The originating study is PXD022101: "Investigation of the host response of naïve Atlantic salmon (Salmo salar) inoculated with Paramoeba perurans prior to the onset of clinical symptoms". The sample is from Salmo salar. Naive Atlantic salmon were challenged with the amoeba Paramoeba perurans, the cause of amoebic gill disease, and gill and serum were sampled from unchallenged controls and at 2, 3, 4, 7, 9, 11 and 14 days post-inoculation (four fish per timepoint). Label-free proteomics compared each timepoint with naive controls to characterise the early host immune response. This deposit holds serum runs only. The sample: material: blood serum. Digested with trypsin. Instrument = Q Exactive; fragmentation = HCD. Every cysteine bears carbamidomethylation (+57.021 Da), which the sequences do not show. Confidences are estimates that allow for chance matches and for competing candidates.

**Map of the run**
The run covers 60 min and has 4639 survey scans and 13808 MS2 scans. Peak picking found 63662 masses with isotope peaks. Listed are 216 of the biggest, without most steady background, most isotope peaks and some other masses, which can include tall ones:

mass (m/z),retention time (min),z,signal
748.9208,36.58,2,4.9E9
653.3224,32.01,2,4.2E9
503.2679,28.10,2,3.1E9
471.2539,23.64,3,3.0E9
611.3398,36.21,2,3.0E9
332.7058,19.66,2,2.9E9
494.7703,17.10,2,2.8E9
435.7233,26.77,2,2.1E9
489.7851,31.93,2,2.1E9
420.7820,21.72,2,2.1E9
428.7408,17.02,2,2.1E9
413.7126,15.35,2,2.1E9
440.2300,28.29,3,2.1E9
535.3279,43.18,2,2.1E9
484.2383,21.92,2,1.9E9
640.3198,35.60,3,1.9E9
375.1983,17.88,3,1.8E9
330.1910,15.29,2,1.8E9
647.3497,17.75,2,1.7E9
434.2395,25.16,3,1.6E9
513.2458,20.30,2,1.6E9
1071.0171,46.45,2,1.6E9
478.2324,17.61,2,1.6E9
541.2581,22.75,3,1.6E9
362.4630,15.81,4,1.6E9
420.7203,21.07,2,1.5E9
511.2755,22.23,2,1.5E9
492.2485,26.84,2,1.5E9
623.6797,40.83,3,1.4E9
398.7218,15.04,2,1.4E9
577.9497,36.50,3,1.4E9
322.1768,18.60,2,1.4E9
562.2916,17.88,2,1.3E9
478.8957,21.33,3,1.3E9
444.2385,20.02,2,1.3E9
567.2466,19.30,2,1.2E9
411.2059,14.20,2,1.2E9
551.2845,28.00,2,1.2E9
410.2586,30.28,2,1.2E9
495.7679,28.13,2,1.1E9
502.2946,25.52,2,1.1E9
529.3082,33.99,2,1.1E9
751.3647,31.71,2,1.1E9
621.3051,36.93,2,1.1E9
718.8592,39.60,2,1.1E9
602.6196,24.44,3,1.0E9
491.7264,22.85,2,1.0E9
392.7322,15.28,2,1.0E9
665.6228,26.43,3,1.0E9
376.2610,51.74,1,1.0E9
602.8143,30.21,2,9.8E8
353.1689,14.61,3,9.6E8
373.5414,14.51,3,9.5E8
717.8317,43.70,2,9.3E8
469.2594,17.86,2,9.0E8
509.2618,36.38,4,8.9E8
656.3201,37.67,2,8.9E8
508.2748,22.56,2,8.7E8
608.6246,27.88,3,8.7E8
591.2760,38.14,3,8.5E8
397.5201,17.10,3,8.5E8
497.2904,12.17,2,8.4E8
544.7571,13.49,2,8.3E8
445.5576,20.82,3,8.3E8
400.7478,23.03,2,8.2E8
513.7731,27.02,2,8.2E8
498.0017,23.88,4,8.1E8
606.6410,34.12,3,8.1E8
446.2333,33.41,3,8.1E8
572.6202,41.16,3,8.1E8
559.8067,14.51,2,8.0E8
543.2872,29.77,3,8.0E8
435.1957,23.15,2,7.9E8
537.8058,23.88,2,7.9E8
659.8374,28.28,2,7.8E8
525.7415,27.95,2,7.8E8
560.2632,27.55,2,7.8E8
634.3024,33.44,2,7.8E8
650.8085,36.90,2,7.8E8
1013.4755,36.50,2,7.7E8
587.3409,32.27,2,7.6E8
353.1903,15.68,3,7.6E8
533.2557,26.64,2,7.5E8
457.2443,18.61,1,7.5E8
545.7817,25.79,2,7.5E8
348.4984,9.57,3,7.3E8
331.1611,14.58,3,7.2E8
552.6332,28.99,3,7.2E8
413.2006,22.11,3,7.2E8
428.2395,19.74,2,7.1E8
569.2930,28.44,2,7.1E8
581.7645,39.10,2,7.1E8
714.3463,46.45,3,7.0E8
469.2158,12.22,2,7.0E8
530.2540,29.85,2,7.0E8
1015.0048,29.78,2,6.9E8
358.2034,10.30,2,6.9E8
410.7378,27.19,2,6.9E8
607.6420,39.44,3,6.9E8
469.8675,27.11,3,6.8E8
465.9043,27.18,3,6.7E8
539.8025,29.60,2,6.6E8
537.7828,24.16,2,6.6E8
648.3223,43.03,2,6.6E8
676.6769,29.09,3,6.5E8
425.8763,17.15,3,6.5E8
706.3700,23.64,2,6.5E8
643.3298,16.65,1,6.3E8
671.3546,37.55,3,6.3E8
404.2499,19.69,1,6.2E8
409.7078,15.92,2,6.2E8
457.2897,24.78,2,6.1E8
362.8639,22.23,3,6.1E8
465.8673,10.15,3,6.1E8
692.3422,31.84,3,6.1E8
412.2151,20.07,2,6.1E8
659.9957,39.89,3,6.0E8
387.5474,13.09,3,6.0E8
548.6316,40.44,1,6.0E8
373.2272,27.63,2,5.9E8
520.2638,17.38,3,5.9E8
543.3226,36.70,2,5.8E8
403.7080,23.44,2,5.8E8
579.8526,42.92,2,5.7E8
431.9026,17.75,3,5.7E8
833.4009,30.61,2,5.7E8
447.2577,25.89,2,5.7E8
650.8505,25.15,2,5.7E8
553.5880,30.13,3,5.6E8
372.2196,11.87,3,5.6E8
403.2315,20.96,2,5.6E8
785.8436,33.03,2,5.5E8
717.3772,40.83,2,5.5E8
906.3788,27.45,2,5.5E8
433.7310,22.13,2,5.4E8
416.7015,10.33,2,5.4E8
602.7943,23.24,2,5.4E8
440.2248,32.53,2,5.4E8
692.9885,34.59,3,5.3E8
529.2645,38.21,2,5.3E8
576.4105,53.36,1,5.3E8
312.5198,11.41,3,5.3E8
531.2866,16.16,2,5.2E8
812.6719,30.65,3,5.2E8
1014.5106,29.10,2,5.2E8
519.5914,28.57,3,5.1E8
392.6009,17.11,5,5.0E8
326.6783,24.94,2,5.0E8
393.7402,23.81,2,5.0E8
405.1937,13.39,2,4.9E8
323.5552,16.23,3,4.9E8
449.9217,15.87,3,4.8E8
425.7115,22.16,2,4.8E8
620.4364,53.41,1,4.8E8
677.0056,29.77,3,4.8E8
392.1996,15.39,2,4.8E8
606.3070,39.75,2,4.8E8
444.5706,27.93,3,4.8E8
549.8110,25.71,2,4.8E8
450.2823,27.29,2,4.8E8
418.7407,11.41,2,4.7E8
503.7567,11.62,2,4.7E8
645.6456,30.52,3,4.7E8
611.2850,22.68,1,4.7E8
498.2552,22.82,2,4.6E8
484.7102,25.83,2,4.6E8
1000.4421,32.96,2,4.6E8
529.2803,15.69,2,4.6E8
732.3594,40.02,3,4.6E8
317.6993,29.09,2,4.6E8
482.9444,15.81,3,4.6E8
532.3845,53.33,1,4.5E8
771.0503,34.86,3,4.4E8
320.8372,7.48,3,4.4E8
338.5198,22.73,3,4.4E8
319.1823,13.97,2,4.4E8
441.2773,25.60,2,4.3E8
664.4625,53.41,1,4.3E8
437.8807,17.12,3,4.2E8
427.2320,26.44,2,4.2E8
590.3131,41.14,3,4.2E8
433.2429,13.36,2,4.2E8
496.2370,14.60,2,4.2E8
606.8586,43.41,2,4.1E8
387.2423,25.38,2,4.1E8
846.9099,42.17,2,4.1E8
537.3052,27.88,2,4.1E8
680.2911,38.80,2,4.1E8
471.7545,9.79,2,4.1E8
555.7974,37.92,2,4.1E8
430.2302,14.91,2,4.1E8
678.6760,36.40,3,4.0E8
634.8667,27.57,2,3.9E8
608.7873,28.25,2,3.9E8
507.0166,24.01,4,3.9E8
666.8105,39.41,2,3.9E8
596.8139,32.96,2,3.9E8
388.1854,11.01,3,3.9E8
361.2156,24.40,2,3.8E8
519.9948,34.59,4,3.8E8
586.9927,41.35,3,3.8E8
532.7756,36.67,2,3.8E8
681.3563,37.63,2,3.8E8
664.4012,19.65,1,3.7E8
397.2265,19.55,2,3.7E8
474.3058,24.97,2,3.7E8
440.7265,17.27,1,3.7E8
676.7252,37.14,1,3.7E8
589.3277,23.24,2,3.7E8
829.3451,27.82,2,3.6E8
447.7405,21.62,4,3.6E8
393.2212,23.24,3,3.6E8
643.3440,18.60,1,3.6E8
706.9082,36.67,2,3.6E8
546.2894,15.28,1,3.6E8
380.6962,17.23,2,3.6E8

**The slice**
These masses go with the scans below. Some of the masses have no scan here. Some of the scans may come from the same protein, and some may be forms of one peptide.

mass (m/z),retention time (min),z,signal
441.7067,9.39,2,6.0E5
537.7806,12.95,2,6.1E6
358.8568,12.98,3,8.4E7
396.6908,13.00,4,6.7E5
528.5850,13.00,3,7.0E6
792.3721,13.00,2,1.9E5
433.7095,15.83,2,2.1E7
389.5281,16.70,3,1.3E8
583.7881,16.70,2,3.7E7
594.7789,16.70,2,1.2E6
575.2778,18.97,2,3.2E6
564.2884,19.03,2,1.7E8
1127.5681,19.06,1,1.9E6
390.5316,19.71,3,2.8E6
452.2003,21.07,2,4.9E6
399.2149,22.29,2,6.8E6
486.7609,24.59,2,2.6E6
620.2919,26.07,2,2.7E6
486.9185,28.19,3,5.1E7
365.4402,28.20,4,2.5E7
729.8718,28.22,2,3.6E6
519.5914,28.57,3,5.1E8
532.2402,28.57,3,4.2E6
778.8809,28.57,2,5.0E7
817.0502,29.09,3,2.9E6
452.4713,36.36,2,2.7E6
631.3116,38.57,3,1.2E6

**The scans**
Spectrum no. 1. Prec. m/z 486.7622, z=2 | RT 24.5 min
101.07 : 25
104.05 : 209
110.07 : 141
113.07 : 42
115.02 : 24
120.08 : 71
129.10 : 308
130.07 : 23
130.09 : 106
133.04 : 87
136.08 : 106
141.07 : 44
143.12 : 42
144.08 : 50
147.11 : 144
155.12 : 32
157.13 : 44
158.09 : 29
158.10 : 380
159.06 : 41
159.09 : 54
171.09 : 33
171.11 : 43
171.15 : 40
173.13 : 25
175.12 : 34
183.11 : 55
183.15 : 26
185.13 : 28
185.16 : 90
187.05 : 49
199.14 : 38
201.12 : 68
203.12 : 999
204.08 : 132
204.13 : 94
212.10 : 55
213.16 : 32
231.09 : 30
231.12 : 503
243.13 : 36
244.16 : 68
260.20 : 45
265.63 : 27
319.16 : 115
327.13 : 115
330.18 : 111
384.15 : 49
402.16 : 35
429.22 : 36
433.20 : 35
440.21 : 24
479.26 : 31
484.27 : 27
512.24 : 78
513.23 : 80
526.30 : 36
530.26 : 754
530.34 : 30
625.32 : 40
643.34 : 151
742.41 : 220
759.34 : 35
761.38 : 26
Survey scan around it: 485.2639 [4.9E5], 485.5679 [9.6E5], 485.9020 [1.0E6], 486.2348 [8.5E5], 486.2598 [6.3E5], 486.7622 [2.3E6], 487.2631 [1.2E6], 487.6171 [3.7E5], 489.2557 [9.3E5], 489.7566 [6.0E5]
Best match: MVVLPNDGK
Confidence: 0.99
Marked peaks:
104.05  immonium M
129.10  y1-H2O
130.09  y1-NH3
147.11  y1
171.15  int(VV-CO)
185.16  int(VL-CO)
199.14  int(VV)
203.12  a2
204.13  y2
212.10  int(PN)
213.16  int(VL)
231.12  b2
265.63  y5 2+
319.16  y3
327.13  int(PND)
330.18  b3
384.15  int(PNDG)
433.20  y4
440.21  int(LPND)
512.24  y5-H2O
513.23  y5-NH3
530.26  y5
625.32  y6-H2O
643.34  y6
742.41  y7

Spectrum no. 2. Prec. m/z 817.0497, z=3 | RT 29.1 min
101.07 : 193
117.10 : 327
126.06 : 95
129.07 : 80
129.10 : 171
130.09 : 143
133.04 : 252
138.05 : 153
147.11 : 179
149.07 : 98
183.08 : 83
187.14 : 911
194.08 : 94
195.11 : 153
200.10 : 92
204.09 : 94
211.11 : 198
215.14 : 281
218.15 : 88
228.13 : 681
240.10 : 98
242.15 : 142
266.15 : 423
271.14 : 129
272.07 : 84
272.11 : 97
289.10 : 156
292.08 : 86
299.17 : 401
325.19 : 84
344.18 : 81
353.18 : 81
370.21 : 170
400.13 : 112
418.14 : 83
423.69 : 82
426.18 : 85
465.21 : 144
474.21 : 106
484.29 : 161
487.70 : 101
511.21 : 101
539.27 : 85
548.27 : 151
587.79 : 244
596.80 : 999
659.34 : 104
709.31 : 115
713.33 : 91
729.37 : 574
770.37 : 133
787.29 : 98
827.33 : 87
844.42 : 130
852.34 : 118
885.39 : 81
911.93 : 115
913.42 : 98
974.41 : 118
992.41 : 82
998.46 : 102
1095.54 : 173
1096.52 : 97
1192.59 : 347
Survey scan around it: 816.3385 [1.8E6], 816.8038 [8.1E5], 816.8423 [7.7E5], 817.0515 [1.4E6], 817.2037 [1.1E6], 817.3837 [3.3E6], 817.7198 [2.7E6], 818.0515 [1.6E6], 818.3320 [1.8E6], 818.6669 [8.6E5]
Best match: TIECQVTCPPAPPIDNGDHTVK
Confidence: 0.90
Marked peaks:
101.07  immonium Q
129.10  y1-H2O
130.09  y1-NH3
133.04  immonium C(cam)
147.11  y1
187.14  a2
195.11  int(PP)
215.14  b2
228.13  int(QV)
266.15  int(PPA)
289.10  int(CQ)
344.18  b3
400.13  int(ECQ-H2O)
418.14  int(ECQ)
426.18  int(CPPA)
484.29  y4
539.27  y10-H2O 2+
548.27  y10 2+
587.79  y11-H2O 2+
596.80  y11 2+
713.33  b6-H2O
729.37  y14 2+
974.41  b8-H2O
992.41  b8
1095.54  y10
1192.59  y11

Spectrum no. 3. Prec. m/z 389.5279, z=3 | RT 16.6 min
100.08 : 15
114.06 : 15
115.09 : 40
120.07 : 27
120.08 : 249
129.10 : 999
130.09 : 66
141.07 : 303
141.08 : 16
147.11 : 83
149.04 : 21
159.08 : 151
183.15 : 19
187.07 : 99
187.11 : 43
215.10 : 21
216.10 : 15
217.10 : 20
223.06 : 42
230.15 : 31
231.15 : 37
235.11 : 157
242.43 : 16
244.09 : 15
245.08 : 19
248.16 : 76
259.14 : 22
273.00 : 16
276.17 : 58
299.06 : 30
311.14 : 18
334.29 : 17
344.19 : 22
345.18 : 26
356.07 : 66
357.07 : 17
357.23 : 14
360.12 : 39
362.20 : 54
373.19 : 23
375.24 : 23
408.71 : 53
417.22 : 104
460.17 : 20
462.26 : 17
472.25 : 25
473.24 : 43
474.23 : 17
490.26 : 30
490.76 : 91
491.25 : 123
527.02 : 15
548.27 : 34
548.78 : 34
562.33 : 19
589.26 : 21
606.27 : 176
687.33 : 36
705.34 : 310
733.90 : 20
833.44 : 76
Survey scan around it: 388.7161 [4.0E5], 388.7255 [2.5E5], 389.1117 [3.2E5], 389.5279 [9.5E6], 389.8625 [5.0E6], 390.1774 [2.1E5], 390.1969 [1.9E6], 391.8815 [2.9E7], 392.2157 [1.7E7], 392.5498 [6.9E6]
Best match: ADFKVDENTK
Confidence: 0.99
Marked peaks:
120.08  immonium F
129.10  y1-H2O
130.09  y1-NH3
147.11  y1
159.08  a2
187.07  b2
187.11  int(VD-CO)
215.10  int(VD)
216.10  int(NT)
230.15  y2-H2O
244.09  int(EN)
245.08  int(DE)
248.16  y2
276.17  int(FK)
344.19  y3-H2O
345.18  y3-NH3
362.20  y3
375.24  int(FKV)
408.71  y7-NH3 2+
417.22  y7 2+
460.17  int(DENT)
473.24  y4-H2O
490.26  int(DFKV)
490.76  y8 2+
491.25  y4
548.27  y9 2+
606.27  y5
687.33  y6-H2O
705.34  y6
833.44  y7

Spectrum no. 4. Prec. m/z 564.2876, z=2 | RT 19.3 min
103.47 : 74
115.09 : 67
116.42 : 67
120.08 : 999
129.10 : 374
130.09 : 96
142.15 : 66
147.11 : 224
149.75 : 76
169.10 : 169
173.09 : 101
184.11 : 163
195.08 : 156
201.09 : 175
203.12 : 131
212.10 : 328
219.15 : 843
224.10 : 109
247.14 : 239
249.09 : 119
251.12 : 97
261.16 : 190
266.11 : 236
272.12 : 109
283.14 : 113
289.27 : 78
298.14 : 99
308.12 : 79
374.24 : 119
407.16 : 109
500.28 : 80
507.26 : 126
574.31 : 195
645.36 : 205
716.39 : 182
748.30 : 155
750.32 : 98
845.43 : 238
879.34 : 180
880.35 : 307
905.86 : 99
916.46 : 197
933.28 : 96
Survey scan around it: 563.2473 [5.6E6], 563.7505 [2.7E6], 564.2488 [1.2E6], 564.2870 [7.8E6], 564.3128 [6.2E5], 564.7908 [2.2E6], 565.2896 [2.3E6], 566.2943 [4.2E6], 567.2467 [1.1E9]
Best match: NPAEAAAEINK
Confidence: 0.99
Marked peaks:
129.10  y1-H2O
130.09  y1-NH3
147.11  y1
184.11  a2
195.08  b2-NH3
212.10  b2
261.16  y2
266.11  b3-NH3
272.12  int(AEA)
283.14  b3
298.14  int(PAE)
374.24  y3
507.26  y10 2+
574.31  y5
645.36  y6
716.39  y7
845.43  y8
916.46  y9

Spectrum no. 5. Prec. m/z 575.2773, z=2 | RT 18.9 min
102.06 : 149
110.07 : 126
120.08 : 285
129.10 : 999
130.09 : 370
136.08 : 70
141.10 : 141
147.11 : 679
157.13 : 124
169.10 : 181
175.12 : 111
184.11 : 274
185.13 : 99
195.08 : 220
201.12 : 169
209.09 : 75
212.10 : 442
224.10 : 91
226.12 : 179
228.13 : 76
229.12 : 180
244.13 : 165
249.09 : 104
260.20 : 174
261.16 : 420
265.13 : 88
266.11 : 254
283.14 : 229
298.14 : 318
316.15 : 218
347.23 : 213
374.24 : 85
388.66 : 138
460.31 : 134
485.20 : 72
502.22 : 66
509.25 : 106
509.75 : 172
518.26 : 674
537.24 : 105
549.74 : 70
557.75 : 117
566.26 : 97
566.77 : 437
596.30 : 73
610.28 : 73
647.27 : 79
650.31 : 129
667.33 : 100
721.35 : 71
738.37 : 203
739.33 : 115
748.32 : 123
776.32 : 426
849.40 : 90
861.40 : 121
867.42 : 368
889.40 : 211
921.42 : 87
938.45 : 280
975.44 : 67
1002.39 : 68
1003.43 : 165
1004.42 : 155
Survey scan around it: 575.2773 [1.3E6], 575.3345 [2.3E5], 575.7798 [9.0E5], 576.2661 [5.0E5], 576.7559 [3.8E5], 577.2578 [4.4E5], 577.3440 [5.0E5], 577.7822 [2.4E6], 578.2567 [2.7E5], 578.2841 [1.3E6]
Against scan 4, this peptide measures about 21.98 Da heavier. The peaks in common include that scan's b2, b3, y1, y2 and y3. Moved by the same mass: that scan's y5 to 596.30, y6 to 667.33, y7 to 738.37, y8 to 867.42, y9 to 938.45.
Best match: NPAEAAAEINK with a sodium ion in place of a proton (+21.982 Da) (unlocalised)
Confidence: 0.90
Marked peaks:
102.06  immonium E
129.10  y1-H2O
130.09  y1-NH3
141.10  int(PA-CO)
147.11  y1
169.10  int(PA)
184.11  a2
195.08  b2-NH3
212.10  b2
228.13  int(IN)
244.13  y2-NH3
261.16  y2
265.13  b3-H2O
266.11  b3-NH3
283.14  b3
298.14  int(PAE)
374.24  y3
509.25  y10-H2O 2+
509.75  y10-NH3 2+
518.26  y10 2+
566.77  precursor-NH3 2+
596.30  y5
650.31  y6-NH3
667.33  y6
721.35  y7-NH3
738.37  y7
748.32  a8
776.32  b8
849.40  y8-H2O
867.42  y8
889.40  b9
921.42  y9-NH3
938.45  y9
975.44  a10
1003.43  b10

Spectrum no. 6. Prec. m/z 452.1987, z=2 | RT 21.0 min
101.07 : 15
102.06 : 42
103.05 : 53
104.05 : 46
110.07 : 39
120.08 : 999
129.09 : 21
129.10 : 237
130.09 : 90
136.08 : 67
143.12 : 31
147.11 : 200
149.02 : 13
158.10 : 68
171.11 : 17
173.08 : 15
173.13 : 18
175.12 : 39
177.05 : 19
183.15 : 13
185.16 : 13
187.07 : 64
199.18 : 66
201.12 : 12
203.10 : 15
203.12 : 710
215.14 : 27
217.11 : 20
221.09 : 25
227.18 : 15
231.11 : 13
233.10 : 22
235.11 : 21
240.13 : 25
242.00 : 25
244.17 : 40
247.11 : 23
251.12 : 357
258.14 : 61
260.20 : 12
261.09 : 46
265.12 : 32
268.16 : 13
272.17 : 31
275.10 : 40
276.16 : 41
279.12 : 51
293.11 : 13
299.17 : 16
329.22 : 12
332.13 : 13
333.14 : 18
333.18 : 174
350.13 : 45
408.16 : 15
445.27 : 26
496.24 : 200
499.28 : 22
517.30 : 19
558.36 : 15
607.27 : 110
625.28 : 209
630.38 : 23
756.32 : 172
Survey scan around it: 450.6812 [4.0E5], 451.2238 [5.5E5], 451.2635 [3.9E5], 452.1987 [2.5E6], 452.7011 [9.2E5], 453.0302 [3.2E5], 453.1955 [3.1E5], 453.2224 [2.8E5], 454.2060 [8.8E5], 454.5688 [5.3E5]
Best match: FMEYGEK
Confidence: 0.99
Marked peaks:
102.06  immonium E
104.05  immonium M
120.08  immonium F
129.10  y1-H2O
130.09  y1-NH3
136.08  immonium Y
147.11  y1
187.07  int(GE)
221.09  int(YG)
233.10  int(ME-CO)
251.12  a2
258.14  y2-H2O
261.09  int(ME)
265.12  int(EY-CO)
275.10  int(EY-H2O)
276.16  y2
279.12  b2
293.11  int(EY)
332.13  int(EYG-H2O)
333.18  y3
350.13  int(EYG)
408.16  b3
496.24  y4
607.27  y5-H2O
625.28  y5
756.32  y6

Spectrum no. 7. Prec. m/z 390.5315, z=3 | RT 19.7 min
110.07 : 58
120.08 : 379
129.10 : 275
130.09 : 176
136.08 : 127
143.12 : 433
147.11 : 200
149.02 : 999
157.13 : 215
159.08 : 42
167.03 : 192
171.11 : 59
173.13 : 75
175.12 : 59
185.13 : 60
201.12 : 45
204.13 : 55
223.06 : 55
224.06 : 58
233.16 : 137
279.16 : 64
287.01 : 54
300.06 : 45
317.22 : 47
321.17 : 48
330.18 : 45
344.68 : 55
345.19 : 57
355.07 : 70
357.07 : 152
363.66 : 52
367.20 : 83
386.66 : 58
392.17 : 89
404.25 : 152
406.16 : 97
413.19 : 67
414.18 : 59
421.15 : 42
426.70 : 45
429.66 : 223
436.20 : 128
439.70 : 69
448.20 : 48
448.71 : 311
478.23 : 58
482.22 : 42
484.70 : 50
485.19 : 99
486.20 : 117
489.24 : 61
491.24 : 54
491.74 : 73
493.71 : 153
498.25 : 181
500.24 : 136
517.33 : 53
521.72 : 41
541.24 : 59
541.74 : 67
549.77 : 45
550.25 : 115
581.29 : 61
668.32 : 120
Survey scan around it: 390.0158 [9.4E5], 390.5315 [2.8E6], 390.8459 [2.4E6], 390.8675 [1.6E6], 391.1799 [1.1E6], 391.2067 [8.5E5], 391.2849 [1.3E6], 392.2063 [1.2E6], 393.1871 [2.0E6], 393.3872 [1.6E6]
Best match: unidentified

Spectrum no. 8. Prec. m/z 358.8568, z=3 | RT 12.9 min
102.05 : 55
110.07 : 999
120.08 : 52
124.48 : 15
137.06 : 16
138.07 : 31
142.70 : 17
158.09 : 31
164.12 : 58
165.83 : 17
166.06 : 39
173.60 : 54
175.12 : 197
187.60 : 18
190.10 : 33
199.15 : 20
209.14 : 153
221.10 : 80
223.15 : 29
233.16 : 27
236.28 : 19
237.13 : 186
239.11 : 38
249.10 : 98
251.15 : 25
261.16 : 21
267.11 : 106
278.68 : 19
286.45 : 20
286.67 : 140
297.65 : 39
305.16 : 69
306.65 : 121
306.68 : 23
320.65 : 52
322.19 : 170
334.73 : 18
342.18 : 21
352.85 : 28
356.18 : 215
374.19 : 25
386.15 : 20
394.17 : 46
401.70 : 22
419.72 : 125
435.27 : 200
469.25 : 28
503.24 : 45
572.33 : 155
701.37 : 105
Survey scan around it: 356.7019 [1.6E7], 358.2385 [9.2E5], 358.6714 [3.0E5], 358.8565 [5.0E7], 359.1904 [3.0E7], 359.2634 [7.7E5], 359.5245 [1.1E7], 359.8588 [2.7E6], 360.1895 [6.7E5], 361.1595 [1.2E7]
Best match: HVHEHLFR
Confidence: 0.99
Marked peaks:
102.05  immonium E
110.07  immonium H
120.08  immonium F
158.09  y1-NH3
175.12  y1
187.60  b3 2+
209.14  a2
223.15  int(HL-CO)
233.16  int(LF-CO)
237.13  b2
239.11  int(HE-CO)
249.10  int(HE-H2O)
251.15  int(HL)
261.16  int(LF)
267.11  int(HE)
286.67  y4 2+
305.16  y2-NH3
320.65  b5 2+
322.19  y2
342.18  y5-H2O 2+
352.85  precursor-H2O 3+
356.18  b3-H2O
374.19  b3
419.72  y6 2+
435.27  y3
469.25  y7 2+
503.24  b4
572.33  y4
701.37  y5

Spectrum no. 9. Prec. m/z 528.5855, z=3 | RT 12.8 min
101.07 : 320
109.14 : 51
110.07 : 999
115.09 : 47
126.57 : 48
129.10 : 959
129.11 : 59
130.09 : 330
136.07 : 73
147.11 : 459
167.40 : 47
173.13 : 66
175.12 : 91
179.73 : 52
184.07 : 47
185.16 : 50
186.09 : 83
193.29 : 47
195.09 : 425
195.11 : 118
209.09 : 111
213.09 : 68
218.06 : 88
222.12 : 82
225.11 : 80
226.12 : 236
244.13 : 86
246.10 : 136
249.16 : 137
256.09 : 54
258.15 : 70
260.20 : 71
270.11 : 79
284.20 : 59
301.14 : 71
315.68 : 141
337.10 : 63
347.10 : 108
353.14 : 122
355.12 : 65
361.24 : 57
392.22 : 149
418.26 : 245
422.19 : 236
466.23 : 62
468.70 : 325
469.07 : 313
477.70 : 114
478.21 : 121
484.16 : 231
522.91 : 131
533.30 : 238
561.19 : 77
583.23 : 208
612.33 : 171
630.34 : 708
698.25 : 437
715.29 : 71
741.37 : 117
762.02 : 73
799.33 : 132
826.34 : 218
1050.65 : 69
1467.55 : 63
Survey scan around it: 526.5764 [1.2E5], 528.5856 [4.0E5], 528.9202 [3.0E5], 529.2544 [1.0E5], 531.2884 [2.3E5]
Best match: HGCEVDKQPDGTLK
Confidence: 0.99
Marked peaks:
101.07  immonium Q
110.07  immonium H
129.10  y1-H2O
130.09  y1-NH3
147.11  y1
195.09  b2
213.09  int(PD)
218.06  int(GC)
226.12  int(QP)
244.13  int(DK)
258.15  y5-H2O 2+
260.20  y2
270.11  int(PDG)
315.68  y6 2+
337.10  b3-H2O
347.10  int(GCE)
355.12  b3
361.24  y3
418.26  y4
468.70  b8-H2O 2+
477.70  b8 2+
478.21  b8 2+ isotope
484.16  b4
522.91  precursor-NH3 3+
533.30  y5
583.23  b5
612.33  y6-H2O
630.34  y6
698.25  b6
741.37  y7-NH3
826.34  b7

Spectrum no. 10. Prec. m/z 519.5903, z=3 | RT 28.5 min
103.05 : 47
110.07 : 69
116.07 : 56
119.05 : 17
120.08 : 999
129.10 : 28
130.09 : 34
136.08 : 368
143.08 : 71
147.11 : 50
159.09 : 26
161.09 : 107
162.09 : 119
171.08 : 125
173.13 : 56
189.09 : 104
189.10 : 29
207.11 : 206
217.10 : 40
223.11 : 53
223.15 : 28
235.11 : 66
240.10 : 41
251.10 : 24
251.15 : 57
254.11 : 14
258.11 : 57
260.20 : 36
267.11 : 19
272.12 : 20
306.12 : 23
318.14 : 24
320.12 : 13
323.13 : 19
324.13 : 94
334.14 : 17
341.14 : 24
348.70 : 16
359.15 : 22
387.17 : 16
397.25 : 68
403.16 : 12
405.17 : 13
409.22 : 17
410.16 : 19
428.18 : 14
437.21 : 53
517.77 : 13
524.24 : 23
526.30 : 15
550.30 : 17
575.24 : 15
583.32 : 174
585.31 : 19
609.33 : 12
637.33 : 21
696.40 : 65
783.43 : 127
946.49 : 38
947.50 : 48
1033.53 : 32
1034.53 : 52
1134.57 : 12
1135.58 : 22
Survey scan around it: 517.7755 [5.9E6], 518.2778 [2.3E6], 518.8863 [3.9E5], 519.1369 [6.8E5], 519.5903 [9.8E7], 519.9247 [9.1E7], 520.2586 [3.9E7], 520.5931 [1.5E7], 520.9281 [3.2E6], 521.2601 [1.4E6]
Best match: FSTSTSYSLGEHLK
Confidence: 0.99
Marked peaks:
110.07  immonium H
120.08  immonium F
129.10  y1-H2O
130.09  y1-NH3
136.08  immonium Y
147.11  y1
161.09  int(ST-CO)
171.08  int(ST-H2O)
189.09  int(ST)
207.11  a2
217.10  b2-H2O
223.11  int(SY-CO)
223.15  int(HL-CO)
235.11  b2
251.10  int(SY)
251.15  int(HL)
260.20  y2
267.11  int(EH)
306.12  int(GEH-H2O)
318.14  b3-H2O
324.13  int(GEH)
348.70  y6 2+
397.25  y3
405.17  b4-H2O
437.21  int(LGEH)
526.30  y4
583.32  y5
696.40  y6
783.43  y7
946.49  y8
1033.53  y9
1134.57  y10

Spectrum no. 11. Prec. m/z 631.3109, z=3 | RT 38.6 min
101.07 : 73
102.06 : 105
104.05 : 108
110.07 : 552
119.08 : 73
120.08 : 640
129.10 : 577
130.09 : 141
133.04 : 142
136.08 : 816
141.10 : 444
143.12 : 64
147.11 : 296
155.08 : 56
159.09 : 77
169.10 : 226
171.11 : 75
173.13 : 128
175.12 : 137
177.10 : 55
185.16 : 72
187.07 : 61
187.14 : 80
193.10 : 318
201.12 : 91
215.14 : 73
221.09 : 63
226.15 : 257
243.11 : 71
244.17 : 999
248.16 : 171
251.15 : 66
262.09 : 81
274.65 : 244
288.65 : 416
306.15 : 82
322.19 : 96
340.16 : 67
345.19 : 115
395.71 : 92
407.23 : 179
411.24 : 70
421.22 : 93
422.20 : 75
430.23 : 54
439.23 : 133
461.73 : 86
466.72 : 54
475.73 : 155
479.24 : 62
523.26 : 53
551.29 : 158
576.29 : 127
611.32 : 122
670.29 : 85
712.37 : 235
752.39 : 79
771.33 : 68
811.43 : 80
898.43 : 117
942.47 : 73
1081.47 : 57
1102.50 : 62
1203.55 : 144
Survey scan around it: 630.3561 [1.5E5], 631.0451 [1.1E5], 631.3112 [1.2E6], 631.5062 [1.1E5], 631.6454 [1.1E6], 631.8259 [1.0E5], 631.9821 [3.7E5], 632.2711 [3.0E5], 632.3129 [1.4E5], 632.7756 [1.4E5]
Best match: PAGNVHLTCMVTGFYPK
Confidence: 0.99
Marked peaks:
104.05  immonium M
110.07  immonium H
120.08  immonium F
129.10  y1-H2O
130.09  y1-NH3
133.04  immonium C(cam)
136.08  immonium Y
141.10  a2
147.11  y1
169.10  b2
173.13  int(VT-CO)
187.14  int(LT-CO)
201.12  int(VT)
215.14  int(LT)
226.15  y2-H2O
243.11  int(AGN)
244.17  y2
251.15  int(HL)
262.09  int(TC)
288.65  b6 2+
306.15  int(TGF)
340.16  b4
345.19  b7 2+
395.71  b8 2+
407.23  y3
411.24  a5
421.22  b5-H2O
422.20  b5-NH3
439.23  b5
466.72  b9-H2O 2+
475.73  b9 2+
576.29  b6
611.32  y5
712.37  y6
811.43  y7
942.47  y8
1102.50  y9
1203.55  y10

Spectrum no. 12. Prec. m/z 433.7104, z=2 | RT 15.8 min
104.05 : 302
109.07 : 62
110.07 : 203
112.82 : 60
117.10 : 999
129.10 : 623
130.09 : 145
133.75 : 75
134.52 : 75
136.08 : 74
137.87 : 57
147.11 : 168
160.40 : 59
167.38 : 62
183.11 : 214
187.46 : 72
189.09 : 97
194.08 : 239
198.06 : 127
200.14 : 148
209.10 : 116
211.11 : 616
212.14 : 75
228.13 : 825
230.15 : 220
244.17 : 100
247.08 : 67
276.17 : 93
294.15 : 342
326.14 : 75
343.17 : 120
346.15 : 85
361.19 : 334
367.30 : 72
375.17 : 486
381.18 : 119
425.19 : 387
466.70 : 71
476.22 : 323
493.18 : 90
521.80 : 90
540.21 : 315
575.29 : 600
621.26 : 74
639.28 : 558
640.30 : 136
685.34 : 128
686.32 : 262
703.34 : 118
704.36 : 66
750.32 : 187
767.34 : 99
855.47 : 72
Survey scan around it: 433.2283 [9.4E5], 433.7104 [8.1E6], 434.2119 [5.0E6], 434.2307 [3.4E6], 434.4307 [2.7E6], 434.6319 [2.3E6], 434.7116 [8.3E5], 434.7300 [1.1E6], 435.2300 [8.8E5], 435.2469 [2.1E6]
Best match: VQVDMM[+15.9949]K
Confidence: 0.95
Marked peaks:
104.05  immonium M
129.10  y1-H2O
130.09  y1-NH3
147.11  y1
200.14  a2
211.11  b2-NH3
228.13  b2
230.15  y2-CH4SO
294.15  y2
346.15  int(VDM)
361.19  y3-CH4SO
375.17  y6-H2O 2+
425.19  y3
476.22  y4-CH4SO
493.18  int(VDMM[+15.9949])
540.21  y4
575.29  y5-CH4SO
639.28  y5
750.32  y6-NH3
767.34  y6

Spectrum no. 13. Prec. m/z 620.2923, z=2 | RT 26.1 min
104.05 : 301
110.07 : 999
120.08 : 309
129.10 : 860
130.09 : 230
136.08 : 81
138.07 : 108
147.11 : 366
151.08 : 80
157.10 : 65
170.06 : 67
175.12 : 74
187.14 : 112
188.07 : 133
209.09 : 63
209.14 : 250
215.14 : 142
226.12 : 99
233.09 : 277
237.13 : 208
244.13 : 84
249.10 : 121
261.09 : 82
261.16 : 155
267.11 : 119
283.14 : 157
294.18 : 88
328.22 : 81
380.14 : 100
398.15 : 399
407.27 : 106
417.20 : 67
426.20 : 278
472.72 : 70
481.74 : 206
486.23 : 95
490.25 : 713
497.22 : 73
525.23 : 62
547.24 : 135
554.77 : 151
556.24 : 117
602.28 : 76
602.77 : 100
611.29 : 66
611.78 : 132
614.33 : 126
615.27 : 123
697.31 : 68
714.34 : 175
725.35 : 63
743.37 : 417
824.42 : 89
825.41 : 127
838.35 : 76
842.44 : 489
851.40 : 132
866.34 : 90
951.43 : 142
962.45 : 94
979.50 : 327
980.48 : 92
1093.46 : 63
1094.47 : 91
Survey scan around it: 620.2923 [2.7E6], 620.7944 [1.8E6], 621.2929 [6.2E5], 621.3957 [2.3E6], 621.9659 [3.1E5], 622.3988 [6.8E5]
Best match: MEHVEAFINK, carrying a sodium ion in place of a proton (+21.982 Da) at an undetermined site
Confidence: 0.90
Marked peaks:
104.05  immonium M
110.07  immonium H
120.08  immonium F
129.10  y1-H2O
130.09  y1-NH3
147.11  y1
209.14  int(HV-CO)
233.09  a2
237.13  int(HV)
244.13  y2-NH3
249.10  int(EH-H2O)
261.09  b2
261.16  y2
267.11  int(EH)
380.14  b3-H2O
398.15  b3
481.74  y8-NH3 2+
490.25  y8 2+
497.22  b4
547.24  b9 2+
554.77  y9 2+
611.29  precursor-H2O 2+
611.78  precursor-NH3 2+
725.35  y6-H2O
743.37  y6
824.42  y7-H2O
825.41  y7-NH3
838.35  a7
842.44  y7
866.34  b7
979.50  y8

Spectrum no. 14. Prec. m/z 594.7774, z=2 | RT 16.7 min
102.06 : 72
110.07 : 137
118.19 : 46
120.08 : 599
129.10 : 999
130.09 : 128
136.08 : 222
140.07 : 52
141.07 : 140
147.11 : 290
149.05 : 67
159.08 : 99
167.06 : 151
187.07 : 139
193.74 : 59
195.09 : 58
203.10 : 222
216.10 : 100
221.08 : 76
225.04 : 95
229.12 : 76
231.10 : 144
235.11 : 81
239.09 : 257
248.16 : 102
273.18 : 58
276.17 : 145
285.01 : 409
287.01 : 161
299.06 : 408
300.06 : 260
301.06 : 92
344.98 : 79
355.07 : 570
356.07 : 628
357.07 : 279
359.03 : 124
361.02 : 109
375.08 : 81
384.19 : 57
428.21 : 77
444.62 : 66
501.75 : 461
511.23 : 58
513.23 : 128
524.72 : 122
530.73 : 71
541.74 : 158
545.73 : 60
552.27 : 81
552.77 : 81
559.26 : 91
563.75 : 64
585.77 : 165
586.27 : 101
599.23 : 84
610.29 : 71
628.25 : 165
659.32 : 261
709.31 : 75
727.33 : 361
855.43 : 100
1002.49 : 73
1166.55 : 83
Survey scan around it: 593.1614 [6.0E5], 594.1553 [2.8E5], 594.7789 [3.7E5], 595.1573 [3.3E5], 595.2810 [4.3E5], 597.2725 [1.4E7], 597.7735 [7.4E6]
Compared with scan 3, the neutral mass is about 21.98 Da heavier. Shared peaks include that scan's b2, y1 and y2. Moved by the same mass, divided by the ion's charge: scan 3's y4 to 513.23, y5 to 628.25, y6 to 727.33, y7 to 855.43, y7 2+ to 428.21.
Best match: ADFKVDENTK with a sodium ion in place of a proton (+21.982 Da) (unlocalised)
Confidence: 0.90
Marked peaks:
120.08  immonium F
129.10  y1-H2O
130.09  y1-NH3
147.11  y1
159.08  a2
187.07  b2
248.16  y2
428.21  y7 2+
501.75  y8 2+
513.23  y4
559.26  y9 2+
585.77  precursor-H2O 2+
586.27  precursor-NH3 2+
628.25  y5
709.31  y6-H2O
727.33  y6
855.43  y7
1002.49  y8

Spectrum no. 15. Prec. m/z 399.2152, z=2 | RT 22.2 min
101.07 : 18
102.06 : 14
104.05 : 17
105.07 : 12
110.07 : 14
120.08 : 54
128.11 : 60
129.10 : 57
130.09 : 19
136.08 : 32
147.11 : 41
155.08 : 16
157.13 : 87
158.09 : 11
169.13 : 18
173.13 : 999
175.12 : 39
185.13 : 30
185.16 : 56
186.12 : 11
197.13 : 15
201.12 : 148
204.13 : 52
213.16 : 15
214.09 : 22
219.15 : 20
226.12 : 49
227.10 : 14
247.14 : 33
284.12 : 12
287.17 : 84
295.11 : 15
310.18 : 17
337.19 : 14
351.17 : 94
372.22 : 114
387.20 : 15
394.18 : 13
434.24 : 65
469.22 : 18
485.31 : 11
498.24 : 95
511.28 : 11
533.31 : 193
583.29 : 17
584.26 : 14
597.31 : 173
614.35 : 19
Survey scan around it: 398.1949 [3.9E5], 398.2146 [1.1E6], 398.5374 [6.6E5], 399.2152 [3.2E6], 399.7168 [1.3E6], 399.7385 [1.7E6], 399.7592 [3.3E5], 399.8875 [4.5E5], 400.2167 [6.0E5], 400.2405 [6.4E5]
Best match: SIVFM[+15.9949]GK
Confidence: 0.99
Marked peaks:
104.05  immonium M
120.08  immonium F
129.10  y1-H2O
130.09  y1-NH3
147.11  y1
173.13  a2
185.16  int(IV-CO)
186.12  y2-H2O
201.12  b2
204.13  y2
213.16  int(IV)
219.15  int(VF-CO)
247.14  int(VF)
287.17  y3-CH4SO
295.11  int(FM[+15.9949])
351.17  y3
394.18  int(VFM[+15.9949])
434.24  y4-CH4SO
498.24  y4
533.31  y5-CH4SO
597.31  y5

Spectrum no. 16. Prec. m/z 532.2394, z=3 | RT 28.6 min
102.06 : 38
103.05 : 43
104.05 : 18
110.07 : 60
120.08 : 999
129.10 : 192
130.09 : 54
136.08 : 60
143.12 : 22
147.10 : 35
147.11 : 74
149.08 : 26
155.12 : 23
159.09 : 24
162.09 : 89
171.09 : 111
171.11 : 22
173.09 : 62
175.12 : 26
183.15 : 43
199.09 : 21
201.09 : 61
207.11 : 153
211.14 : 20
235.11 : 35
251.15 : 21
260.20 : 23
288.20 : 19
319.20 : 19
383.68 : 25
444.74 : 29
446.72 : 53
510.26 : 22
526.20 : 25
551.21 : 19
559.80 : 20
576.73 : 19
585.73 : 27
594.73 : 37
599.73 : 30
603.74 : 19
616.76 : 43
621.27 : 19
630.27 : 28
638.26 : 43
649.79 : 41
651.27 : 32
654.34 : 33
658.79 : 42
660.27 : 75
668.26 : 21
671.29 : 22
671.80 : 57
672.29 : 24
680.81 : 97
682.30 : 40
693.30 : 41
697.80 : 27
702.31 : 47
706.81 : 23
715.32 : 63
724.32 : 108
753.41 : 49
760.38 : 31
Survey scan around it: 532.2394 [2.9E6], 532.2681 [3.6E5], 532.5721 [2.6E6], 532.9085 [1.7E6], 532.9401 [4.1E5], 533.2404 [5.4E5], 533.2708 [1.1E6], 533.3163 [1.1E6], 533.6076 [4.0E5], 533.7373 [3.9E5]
Best match: FSTSTSYSLGEHLK with a calcium ion in place of two protons (+37.947 Da); the site is not settled
Confidence: 0.40
Marked peaks:
110.07  immonium H
120.08  immonium F
129.10  y1-H2O
130.09  y1-NH3
136.08  immonium Y
143.12  int(LG-CO)
147.11  y1
171.11  int(LG)
207.11  a2
235.11  b2
251.15  int(HL)
260.20  y2
621.27  y5
668.26  b12 2+
671.80  y12-H2O 2+
672.29  y12-NH3 2+
680.81  y12 2+
715.32  y13-H2O 2+
724.32  y13 2+

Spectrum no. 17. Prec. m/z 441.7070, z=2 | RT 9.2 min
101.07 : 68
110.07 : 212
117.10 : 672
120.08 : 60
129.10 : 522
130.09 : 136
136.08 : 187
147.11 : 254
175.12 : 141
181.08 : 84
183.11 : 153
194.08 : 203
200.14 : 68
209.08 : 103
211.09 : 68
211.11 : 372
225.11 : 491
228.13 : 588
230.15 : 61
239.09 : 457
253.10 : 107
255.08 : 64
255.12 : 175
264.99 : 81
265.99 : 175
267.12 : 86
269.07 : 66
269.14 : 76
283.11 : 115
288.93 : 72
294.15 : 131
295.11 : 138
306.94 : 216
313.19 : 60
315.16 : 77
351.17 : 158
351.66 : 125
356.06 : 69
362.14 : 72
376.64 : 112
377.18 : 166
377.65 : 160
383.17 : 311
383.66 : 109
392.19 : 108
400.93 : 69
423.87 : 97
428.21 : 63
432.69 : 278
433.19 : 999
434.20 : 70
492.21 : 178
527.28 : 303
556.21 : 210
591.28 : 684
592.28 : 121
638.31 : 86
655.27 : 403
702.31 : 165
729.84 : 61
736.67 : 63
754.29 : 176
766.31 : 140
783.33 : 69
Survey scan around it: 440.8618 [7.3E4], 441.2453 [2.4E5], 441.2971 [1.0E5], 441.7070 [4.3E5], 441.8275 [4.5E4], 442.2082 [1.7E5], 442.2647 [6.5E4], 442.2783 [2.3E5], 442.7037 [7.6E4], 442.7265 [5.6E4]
Against scan 12, this peptide measures about 15.99 Da heavier. Shared peaks include scan 12's b2, y1 and y2. Shifted by that mass: scan 12's y4 to 556.21, y5 to 655.27.
Best match: VQVDM[+15.9949]M[+15.9949]K
Confidence: 0.99
Marked peaks:
101.07  immonium Q
129.10  y1-H2O
130.09  y1-NH3
147.11  y1
200.14  a2
211.11  b2-NH3
228.13  b2
230.15  y2-CH4SO
294.15  y2
362.14  int(VDM[+15.9949])
377.18  y3-CH4SO
383.17  y6-H2O 2+
383.66  y6-NH3 2+
433.19  precursor-NH3 2+
492.21  y4-CH4SO
556.21  y4
591.28  y5-CH4SO
655.27  y5
766.31  y6-NH3

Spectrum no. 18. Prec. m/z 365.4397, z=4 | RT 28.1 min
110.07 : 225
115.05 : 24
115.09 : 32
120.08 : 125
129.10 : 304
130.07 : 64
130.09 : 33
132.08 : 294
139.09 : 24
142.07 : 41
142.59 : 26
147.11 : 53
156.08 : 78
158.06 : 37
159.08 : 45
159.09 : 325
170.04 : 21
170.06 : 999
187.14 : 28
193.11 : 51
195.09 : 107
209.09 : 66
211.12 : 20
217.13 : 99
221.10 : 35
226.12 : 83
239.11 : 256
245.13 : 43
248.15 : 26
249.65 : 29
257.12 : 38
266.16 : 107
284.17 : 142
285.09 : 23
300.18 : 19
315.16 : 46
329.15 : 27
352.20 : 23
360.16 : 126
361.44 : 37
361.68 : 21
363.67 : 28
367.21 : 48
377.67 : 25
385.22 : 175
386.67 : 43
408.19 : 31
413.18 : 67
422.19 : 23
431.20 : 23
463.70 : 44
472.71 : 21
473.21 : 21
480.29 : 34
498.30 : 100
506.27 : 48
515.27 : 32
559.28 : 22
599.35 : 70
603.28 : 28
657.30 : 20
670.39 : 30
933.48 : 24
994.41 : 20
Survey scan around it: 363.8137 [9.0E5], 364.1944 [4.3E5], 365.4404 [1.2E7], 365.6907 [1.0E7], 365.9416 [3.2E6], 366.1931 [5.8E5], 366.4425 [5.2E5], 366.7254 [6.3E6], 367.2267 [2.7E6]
Best match: WDKPFDATLTHK
Confidence: 0.99
Marked peaks:
110.07  immonium H
120.08  immonium F
129.10  y1-H2O
130.09  y1-NH3
142.59  y2 2+
147.11  y1
159.09  immonium W
193.11  y3 2+
249.65  y4 2+
266.16  y2-H2O
284.17  y2
300.18  y5 2+
352.20  int(LTH)
360.16  int(PFD)
367.21  y3-H2O
385.22  y3
386.67  b6-NH3 2+
413.18  b3-NH3
422.19  b7-NH3 2+
472.71  b8-NH3 2+
480.29  y4-H2O
498.30  y4
506.27  y9-H2O 2+
515.27  y9 2+
599.35  y5
657.30  b5-NH3
670.39  y6

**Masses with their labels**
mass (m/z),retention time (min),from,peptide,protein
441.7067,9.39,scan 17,VQVDM[+15.9949]M[+15.9949]K,Alpha-1-antitrypsin homolog (A0A1S3SAE4)
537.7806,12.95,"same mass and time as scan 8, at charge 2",HVHEHLFR,Alpha-1-antitrypsin homolog (A0A1S3SAE4)
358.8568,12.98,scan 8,HVHEHLFR,Alpha-1-antitrypsin homolog (A0A1S3SAE4)
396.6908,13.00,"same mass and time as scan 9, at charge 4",HGCEVDKQPDGTLK,Sasa-ZBA
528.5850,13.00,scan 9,HGCEVDKQPDGTLK,Sasa-ZBA
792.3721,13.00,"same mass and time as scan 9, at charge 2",HGCEVDKQPDGTLK,Sasa-ZBA
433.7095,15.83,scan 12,VQVDMM[+15.9949]K,Alpha-1-antitrypsin homolog (A0A1S3SAE4)
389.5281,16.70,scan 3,ADFKVDENTK,Alpha-1-antitrypsin homolog (A0A1S3SAE4)
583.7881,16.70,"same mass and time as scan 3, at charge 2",ADFKVDENTK,Alpha-1-antitrypsin homolog (A0A1S3SAE4)
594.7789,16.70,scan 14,"ADFKVDENTK, carrying a sodium ion in place of a proton (+21.982 Da) at an undetermined site",Alpha-1-antitrypsin homolog (A0A1S3SAE4)
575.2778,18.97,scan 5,"NPAEAAAEINK, carrying a sodium ion in place of a proton (+21.982 Da) at an undetermined site",Alpha-1-antitrypsin homolog (A0A1S3SAE4)
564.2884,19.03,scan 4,NPAEAAAEINK,Alpha-1-antitrypsin homolog (A0A1S3SAE4)
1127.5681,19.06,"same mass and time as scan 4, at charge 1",NPAEAAAEINK,Alpha-1-antitrypsin homolog (A0A1S3SAE4)
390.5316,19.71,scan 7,not assigned,-
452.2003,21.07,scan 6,FMEYGEK,Sasa-ZBA
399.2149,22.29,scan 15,SIVFM[+15.9949]GK,Alpha-1-antitrypsin homolog (A0A1S3SAE4)
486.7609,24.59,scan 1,MVVLPNDGK,Alpha-1-antitrypsin homolog (A0A1S3SAE4)
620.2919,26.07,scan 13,MEHVEAFINK with a sodium ion in place of a proton (+21.982 Da) (unlocalised),Alpha-1-antitrypsin homolog (A0A1S3SAE4)
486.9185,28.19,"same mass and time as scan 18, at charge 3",WDKPFDATLTHK,Alpha-1-antitrypsin homolog (A0A1S3SAE4)
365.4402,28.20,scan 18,WDKPFDATLTHK,Alpha-1-antitrypsin homolog (A0A1S3SAE4)
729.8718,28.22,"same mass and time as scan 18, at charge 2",WDKPFDATLTHK,Alpha-1-antitrypsin homolog (A0A1S3SAE4)
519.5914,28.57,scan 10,FSTSTSYSLGEHLK,Alpha-1-antitrypsin homolog (A0A1S3SAE4)
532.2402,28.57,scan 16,FSTSTSYSLGEHLK with a calcium ion in place of two protons (+37.947 Da) (unlocalised) (only a guess),"Alpha-1-antitrypsin homolog (A0A1S3SAE4), if the peptide is right"
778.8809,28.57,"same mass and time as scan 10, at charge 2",FSTSTSYSLGEHLK,Alpha-1-antitrypsin homolog (A0A1S3SAE4)
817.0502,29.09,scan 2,TIECQVTCPPAPPIDNGDHTVK,Coagulation factor XIII B chain isoform X1 (A0ABM3CBD8)
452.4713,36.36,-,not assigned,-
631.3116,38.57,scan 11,PAGNVHLTCMVTGFYPK,Sasa-ZBA

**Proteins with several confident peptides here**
- Scans 1, 3, 4, 5, 8, 10, 12, 13, 14, 15, 17 and 18: 9 peptides of Alpha-1-antitrypsin homolog (LOC106608112, A0A1S3SAE4). These scans cover residues 181-191, 226-254, 283-301, 306-313, 323-336 and 413-419 of its 426 residues. Scan 16 may belong here too.
- Scans 6, 9 and 11: 3 peptides of MHC class I antigen (Sasa-ZBA, D0UGE1). These scans cover residues 121-134, 198-204 and 224-240 of its 346 residues.